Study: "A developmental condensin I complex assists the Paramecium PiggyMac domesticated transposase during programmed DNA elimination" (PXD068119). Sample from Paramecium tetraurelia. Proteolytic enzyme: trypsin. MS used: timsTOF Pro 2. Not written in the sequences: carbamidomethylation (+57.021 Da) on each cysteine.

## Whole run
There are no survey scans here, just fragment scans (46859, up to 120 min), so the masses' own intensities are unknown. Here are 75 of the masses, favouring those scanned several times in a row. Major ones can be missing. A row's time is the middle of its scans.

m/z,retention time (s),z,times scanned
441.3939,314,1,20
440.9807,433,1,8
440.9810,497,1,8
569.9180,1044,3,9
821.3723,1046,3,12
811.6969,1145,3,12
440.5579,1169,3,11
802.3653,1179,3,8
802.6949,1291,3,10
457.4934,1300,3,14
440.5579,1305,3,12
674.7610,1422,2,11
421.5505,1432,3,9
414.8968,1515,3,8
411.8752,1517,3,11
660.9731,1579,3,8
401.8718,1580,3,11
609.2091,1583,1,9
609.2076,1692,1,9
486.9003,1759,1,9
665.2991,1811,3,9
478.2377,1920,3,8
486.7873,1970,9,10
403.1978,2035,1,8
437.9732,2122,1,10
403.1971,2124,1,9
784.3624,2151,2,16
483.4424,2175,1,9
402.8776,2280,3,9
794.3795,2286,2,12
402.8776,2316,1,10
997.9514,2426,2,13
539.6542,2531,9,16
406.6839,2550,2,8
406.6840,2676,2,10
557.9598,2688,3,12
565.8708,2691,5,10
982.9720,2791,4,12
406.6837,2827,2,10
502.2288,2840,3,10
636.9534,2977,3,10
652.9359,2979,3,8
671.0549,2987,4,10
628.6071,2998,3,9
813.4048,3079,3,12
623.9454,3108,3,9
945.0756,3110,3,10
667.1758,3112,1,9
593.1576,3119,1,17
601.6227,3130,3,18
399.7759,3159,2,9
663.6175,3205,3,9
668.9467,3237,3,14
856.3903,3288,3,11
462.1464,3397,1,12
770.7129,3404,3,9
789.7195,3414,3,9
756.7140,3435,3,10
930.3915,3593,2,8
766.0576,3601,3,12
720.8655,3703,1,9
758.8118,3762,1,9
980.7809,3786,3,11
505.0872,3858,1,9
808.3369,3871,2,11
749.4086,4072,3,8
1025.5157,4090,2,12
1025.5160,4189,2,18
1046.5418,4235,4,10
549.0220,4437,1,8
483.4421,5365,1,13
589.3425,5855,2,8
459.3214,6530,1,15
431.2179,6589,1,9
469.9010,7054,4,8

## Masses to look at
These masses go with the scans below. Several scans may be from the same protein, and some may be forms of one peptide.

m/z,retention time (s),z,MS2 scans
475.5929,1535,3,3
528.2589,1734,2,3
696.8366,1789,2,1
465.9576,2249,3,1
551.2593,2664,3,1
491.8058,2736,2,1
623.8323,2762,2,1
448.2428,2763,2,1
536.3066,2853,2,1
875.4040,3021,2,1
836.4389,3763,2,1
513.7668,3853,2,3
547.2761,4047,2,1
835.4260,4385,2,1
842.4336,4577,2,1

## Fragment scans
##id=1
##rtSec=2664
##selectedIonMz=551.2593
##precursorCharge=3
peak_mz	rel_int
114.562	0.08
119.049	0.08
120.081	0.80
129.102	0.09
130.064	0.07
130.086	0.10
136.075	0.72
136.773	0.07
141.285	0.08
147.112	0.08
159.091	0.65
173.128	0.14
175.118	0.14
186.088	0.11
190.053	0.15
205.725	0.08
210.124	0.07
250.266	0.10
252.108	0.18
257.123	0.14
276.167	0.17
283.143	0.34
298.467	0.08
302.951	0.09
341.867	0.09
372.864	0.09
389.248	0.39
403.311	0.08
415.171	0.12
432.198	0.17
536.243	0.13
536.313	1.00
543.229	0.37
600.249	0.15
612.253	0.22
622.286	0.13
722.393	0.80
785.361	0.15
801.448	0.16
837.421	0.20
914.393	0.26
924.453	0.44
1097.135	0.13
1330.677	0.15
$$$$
Peaks accounted for: y1 +R (175.118) | y2 +T (276.167) | y3 +I (389.248) | y4 +F (536.313) | y5 +W (722.393) | y6 +D (837.421) | y7 +S (924.453) | b2 +HN (252.108) | b3 +Y (415.171) | b4 +Q (543.229) | b5 +G (600.249) | int(QG) (186.088) | Imm-F (120.081) | Imm-Y (136.075) | Imm-W (159.091)
Best match: HNYQGQSDWFITR, probability 99%
From: PHD-type domain-containing protein (GSPATT00001648001, A0D6E0)

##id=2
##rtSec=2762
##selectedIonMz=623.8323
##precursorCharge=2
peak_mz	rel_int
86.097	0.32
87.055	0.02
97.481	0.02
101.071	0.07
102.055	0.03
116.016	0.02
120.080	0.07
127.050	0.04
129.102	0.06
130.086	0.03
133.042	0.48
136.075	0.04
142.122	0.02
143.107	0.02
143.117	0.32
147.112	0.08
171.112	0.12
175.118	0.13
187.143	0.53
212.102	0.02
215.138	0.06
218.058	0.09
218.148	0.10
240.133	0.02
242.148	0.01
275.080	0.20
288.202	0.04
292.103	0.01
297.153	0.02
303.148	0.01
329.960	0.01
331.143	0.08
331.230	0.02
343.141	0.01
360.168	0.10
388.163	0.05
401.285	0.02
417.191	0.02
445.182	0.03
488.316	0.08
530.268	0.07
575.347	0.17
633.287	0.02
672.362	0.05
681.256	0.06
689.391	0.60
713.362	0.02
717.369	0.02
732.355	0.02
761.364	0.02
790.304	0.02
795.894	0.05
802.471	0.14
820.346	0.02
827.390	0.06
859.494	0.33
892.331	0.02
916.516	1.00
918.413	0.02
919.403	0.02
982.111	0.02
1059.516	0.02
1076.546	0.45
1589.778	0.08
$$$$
Peaks accounted for: y1 +R (175.118) | y2 +I (288.202) | y3 +I (401.285) | y4 +S (488.316) | y5 +S (575.347) | y6 +N (689.391) | y7 +I (802.471) | y8 +G (859.494) | y9 +G (916.516) | y10 +C (1076.546) | b2 +GL (171.112) | b3 +C (331.143) | b4 +G (388.163) | b5 +G (445.182) | y6-NH3 (672.362) | y10-NH3 (1059.516) | y10-NH3²⁺ (530.268) | a2 (143.117) | a3 (303.148) | a4 (360.168) | a5 (417.191) | int(CG) (218.058) | int(CGG) (275.080) | Imm-L/I (86.097) | Imm-N (87.055) | Imm-C(cam) (133.042)
Best match: GLCGGINSSIIR, probability 99%
From: ATP synthase subunit gamma, mitochondrial (GSPATT00030639001, A0BN84)

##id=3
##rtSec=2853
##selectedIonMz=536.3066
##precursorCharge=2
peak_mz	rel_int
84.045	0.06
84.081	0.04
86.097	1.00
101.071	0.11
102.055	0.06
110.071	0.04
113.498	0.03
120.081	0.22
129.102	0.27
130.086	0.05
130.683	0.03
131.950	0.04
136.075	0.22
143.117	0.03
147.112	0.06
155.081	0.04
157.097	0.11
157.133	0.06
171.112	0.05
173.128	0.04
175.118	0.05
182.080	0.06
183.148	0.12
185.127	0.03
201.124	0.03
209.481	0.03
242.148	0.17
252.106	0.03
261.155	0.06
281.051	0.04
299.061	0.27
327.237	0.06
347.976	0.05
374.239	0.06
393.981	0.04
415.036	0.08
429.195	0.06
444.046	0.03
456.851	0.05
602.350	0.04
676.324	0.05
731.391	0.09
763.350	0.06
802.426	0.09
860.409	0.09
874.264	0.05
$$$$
Peaks accounted for: y1 +K (147.112) | y2 +N (261.155) | y3 +I (374.239) | y5 +DI (602.350) | y6 +E (731.391) | y7 +A (802.426) | b2 +GV (157.097) | y1-NH3 (130.086) | a2 (129.102) | int(LA-CO) (157.133) | int(LA) (185.127) | int(LAED) (429.195) | Imm-E-H2O (84.045) | Imm-K-NH3 (84.081) | Imm-L/I (86.097) | Imm-E (102.055)
Best match: GVLAEDIINK, probability 95%
From: ATP-dependent RNA helicase (GSPATT00010920001, A0CVD5)

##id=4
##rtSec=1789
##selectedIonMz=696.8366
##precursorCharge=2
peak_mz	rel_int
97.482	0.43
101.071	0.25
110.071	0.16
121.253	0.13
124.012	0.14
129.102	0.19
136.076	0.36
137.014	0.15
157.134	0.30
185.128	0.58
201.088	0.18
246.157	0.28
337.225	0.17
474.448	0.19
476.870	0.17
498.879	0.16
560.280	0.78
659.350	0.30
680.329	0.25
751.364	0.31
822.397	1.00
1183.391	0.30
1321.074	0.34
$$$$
Peaks accounted for: y5 (680.329) | y6 +A (751.364) | y7 +A (822.397) | b2 +IA (185.128) | y1-H2O (129.102) | a2 (157.134) | Imm-Q (101.071)
Best match: IAEEQAAFEQEK, probability 90%
From: UBA domain-containing protein (GSPATT00031095001, A0BQP9)

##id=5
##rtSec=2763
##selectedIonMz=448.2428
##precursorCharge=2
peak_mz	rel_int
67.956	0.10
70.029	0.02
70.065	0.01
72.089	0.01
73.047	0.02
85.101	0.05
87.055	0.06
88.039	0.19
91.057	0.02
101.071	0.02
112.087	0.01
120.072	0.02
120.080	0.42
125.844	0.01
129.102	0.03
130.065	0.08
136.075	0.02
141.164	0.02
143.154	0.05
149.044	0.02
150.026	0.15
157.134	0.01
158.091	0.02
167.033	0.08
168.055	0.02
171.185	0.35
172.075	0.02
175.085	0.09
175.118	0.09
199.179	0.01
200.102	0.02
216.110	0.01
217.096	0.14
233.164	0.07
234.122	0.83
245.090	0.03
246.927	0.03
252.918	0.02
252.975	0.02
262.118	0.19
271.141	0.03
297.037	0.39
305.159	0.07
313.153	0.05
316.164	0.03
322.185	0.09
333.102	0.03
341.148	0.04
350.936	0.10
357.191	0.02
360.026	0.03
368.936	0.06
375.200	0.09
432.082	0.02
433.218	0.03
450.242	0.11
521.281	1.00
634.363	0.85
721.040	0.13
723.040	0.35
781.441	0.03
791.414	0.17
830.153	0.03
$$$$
Peaks accounted for: y1 +R (175.118) | y2 +F (322.185) | y3 +Q (450.242) | y4 +A (521.281) | y5 +I (634.363) | y6 +F (781.441) | b2 +NF (262.118) | b3 +I (375.200) | y1-NH3 (158.091) | y2-NH3 (305.159) | y3-NH3 (433.218) | b2-NH3 (245.090) | b3-H2O (357.191) | a1 (87.055) | a2 (234.122) | int(AQ) (200.102) | Imm-Q (101.071) | Imm-R-NH3 (112.087) | Imm-F (120.080)
Best match: NFIAQFR, probability 99%
From: ATP synthase subunit gamma, mitochondrial (GSPATT00030639001, A0BN84)

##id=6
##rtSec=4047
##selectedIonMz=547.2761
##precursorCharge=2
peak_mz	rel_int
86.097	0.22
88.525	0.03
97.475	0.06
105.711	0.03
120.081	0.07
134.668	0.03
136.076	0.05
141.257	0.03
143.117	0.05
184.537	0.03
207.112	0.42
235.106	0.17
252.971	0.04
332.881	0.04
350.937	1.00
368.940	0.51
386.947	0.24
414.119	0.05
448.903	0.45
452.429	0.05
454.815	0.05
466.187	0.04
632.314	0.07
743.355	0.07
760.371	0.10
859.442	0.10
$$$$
Peaks accounted for: y4 (632.314) | y5 +Q (760.371) | y6 +V (859.442) | b2 +SF (235.106) | y5-NH3 (743.355) | a2 (207.112) | Imm-F (120.081) | Imm-Y (136.076)
Best match: SFVQFYFR, probability 60%; or other, probability 40%
From: PHD-type domain-containing protein (GSPATT00001648001, A0D6E0), if the peptide is right

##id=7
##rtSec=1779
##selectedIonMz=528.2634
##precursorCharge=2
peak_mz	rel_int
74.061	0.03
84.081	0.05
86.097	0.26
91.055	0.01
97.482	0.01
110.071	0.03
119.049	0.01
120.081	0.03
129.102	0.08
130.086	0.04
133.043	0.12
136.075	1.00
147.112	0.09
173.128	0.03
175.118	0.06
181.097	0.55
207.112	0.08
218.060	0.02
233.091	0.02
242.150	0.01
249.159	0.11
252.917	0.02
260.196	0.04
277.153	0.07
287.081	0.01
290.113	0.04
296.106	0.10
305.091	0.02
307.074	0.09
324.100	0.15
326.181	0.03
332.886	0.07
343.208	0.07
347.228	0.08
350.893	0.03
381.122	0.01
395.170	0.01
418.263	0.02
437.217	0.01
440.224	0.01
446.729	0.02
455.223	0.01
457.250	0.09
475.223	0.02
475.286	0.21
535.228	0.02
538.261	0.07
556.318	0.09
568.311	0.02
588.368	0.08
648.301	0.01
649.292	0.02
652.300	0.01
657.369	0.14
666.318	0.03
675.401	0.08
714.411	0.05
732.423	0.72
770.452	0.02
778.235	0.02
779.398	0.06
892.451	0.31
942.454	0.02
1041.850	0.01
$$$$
Peaks accounted for: y1 +K (147.112) | y2 +L (260.196) | y3 +S (347.228) | y4 +A (418.263) | y5 +G (475.286) | y6 +I (588.368) | y7 +S (675.401) | y8 +G (732.423) | y9 +C (892.451) | y9²⁺ (446.729) | b2 +YC (324.100) | b3 +G (381.122) | y1-H2O (129.102) | y1-NH3 (130.086) | y8-H2O (714.411) | a2 (296.106) | int(CG) (218.060) | int(IGA) (242.150) | int(CGS-H2O) (287.081) | int(CGS) (305.091) | Imm-K-NH3 (84.081) | Imm-L/I (86.097) | Imm-C(cam) (133.043) | Imm-Y (136.075)
Best match: YCGSIGASLK, probability 99%
From: PHD-type domain-containing protein (GSPATT00001648001, A0D6E0)

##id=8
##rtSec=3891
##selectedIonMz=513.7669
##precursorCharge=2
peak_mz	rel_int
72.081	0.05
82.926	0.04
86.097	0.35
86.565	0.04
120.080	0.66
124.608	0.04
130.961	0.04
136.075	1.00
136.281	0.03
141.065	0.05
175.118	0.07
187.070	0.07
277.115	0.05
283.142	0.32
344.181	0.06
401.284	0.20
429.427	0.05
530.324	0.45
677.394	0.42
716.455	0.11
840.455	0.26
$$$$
Peaks accounted for: y1 +R (175.118) | y3 +IL (401.284) | y4 +E (530.324) | y5 +F (677.394) | y6 +Y (840.455) | b2 +AD (187.070) | int(FE) (277.115) | Imm-L/I (86.097) | Imm-F (120.080) | Imm-Y (136.075)
Best match: ADYFEILR, probability 99%
From: Actin-related protein 2/3 complex subunit 4 (GSPATT00005484001, A0BUM1)

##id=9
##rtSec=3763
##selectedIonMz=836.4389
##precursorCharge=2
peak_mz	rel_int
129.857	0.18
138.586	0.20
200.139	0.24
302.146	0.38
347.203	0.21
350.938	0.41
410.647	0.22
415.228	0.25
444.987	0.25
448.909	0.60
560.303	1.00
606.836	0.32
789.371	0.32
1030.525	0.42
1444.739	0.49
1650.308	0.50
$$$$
Peaks accounted for: y6 (560.303) | y9 +GGD (789.371) | y11 +IQ (1030.525) | y15 (1444.739) | a2 (200.139)
Best match: NIPGFIIQGGDPTGTGK, probability 90%
From: Peptidyl-prolyl cis-trans isomerase (GSPATT00010601001, A0CUD4)

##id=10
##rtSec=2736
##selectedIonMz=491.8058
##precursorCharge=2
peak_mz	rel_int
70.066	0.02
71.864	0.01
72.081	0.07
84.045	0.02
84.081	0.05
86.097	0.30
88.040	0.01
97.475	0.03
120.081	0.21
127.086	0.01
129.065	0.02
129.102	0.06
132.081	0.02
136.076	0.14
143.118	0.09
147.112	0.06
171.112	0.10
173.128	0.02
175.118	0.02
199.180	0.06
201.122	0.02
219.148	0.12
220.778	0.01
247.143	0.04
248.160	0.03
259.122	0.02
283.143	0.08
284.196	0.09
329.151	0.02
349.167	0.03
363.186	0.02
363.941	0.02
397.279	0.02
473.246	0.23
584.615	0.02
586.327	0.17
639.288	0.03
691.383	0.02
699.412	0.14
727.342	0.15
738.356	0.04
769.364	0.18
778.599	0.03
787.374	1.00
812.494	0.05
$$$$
Peaks accounted for: y1 +R (175.118) | y5 (473.246) | y6 +L (586.327) | y7 +L (699.412) | y8 +I (812.494) | b2 +AV (171.112) | b3 +I (284.196) | b4 +L (397.279) | a2 (143.118) | Imm-P (70.066) | Imm-V (72.081) | Imm-L/I (86.097)
Best match: AVILLGGPSR, probability 99%
From: Uncharacterized protein (GSPATT00032380001, A0BUD1)

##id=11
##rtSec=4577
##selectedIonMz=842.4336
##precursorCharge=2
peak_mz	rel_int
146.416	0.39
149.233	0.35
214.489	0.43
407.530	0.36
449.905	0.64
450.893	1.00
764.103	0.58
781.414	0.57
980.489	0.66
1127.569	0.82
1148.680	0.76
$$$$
Peaks accounted for: y6 (781.414) | y8 +AQ (980.489) | y9 +F (1127.569)
Best match: SLQDLFAQETYLQK, probability 60%; or other, probability 40%
From: ATP synthase subunit gamma, mitochondrial (GSPATT00030639001, A0BN84), if the peptide is right

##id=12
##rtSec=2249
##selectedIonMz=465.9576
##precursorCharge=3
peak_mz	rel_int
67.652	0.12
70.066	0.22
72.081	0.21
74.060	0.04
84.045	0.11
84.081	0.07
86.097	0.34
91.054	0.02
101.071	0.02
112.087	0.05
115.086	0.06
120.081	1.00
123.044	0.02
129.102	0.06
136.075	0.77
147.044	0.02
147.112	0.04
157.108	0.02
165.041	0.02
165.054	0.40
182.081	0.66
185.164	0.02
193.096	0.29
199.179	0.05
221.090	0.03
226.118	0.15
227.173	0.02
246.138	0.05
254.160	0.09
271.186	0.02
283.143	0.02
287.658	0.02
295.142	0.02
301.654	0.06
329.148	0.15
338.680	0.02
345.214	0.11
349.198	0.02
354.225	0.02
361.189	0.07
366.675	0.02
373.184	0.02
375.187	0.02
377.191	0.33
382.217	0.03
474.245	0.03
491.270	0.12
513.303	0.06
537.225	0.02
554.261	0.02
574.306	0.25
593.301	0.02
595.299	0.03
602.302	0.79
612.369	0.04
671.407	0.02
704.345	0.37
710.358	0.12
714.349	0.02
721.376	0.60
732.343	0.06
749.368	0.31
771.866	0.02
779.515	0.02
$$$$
Peaks accounted for: y1 +K (147.112) | y1²⁺ (74.060) | y3 +PT (345.214) | y6 +VQV (671.407) | b5 (513.303) | b6 +V (612.369) | y1-H2O (129.102) | b7-H2O²⁺ (354.225) | Imm-P (70.066) | Imm-V (72.081) | Imm-Q-NH3 (84.045) | Imm-K-NH3 (84.081) | Imm-L/I (86.097) | Imm-Q (101.071)
Best match: KPTSVVLVQVPTK, probability 80%; or other, probability 20%
From: H/ACA ribonucleoprotein complex subunit 2 (GSPATT00020469001, A0DUU0), if the peptide is right

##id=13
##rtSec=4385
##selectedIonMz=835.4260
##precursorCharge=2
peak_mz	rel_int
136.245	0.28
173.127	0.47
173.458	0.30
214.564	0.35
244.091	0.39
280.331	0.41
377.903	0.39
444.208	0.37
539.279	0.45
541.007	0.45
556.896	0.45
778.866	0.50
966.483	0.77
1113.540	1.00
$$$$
Peaks accounted for: y8 (966.483) | y9 +F (1113.540) | b4 (444.208) | b5-H2O (539.279) | a2 (173.127) | int(QD) (244.091)
Best match: SIQDLFANETYLQK, probability 60%; or other, probability 40%
From: a variant or close relative of ATP synthase subunit gamma, mitochondrial (GSPATT00030639001, A0BN84), if the peptide is right

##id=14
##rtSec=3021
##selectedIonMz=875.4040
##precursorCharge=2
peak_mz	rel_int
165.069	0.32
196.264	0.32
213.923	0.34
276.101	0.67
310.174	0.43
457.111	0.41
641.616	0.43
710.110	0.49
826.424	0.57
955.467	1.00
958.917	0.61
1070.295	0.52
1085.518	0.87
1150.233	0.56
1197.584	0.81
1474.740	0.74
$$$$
Peaks accounted for: y2 +YK (310.174) | y7 (826.424) | y8 +E (955.467) | y10 +LE (1197.584) | b2 +M(ox)Q (276.101)
Best match: M(ox)QNYLEETSQSIYK, probability 90%
From: PHD-type domain-containing protein (GSPATT00001648001, A0D6E0)

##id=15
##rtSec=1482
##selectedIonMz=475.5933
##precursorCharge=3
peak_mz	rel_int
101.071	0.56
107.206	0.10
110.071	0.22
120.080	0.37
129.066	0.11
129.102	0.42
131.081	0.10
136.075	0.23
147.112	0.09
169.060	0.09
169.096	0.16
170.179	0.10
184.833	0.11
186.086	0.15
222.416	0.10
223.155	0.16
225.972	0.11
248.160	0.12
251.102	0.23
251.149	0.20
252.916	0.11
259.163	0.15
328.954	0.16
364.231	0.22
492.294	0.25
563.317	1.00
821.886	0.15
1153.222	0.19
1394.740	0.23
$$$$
Peaks accounted for: y1 +K (147.112) | y2 +T (248.160) | y5 +PAF (563.317) | b2 +HI (251.149) | b3 +I (364.231) | b4 +Q (492.294) | y1-H2O (129.102) | a2 (223.155) | int(PA) (169.096) | int(QG) (186.086) | Imm-Q (101.071) | Imm-H (110.071) | Imm-F (120.080)
Best match: HIIQQGGQPAFTK, probability 99%
From: PHD-type domain-containing protein (GSPATT00001648001, A0D6E0)

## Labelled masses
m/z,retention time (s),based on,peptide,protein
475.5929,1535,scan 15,HIIQQGGQPAFTK,PHD-type domain-containing protein (A0D6E0)
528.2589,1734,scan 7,YCGSIGASLK,PHD-type domain-containing protein (A0D6E0)
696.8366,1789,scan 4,IAEEQAAFEQEK,UBA domain-containing protein (A0BQP9)
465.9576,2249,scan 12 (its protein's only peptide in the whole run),KPTSVVLVQVPTK (uncertain),"H/ACA ribonucleoprotein complex subunit 2 (A0DUU0), if the peptide is right (rests on one peptide)"
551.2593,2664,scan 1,HNYQGQSDWFITR,PHD-type domain-containing protein (A0D6E0)
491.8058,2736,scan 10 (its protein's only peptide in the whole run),AVILLGGPSR,Uncharacterized protein (A0BUD1) (rests on one peptide)
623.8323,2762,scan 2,GLCGGINSSIIR,"ATP synthase subunit gamma, mitochondrial (A0BN84)"
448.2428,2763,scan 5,NFIAQFR,"ATP synthase subunit gamma, mitochondrial (A0BN84)"
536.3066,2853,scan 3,GVLAEDIINK,ATP-dependent RNA helicase (A0CVD5)
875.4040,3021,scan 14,M(ox)QNYLEETSQSIYK,PHD-type domain-containing protein (A0D6E0)
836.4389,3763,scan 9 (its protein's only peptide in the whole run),NIPGFIIQGGDPTGTGK,Peptidyl-prolyl cis-trans isomerase (A0CUD4) (rests on one peptide)
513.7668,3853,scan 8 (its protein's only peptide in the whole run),ADYFEILR,Actin-related protein 2/3 complex subunit 4 (A0BUM1) (rests on one peptide)
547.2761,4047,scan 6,SFVQFYFR (uncertain),"PHD-type domain-containing protein (A0D6E0), if the peptide is right"
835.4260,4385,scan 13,SIQDLFANETYLQK (uncertain),"a variant or close relative of ATP synthase subunit gamma, mitochondrial (A0BN84), if the peptide is right"
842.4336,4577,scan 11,SLQDLFAQETYLQK (uncertain),"ATP synthase subunit gamma, mitochondrial (A0BN84), if the peptide is right"

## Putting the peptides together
- Scans 1, 7, 14 and 15: 4 peptides of PHD-type domain-containing protein (GSPATT00001648001, A0D6E0). These scans cover residues 90-103, 440-449, 490-502 and 507-519 of its 550 residues. Scan 6 may belong here too.
- Scans 2 and 5: 2 peptides of ATP synthase subunit gamma, mitochondrial (GSPATT00030639001, A0BN84). These scans cover residues 106-117 and 210-216 of its 303 residues. Scans 11 and 13 may belong here too.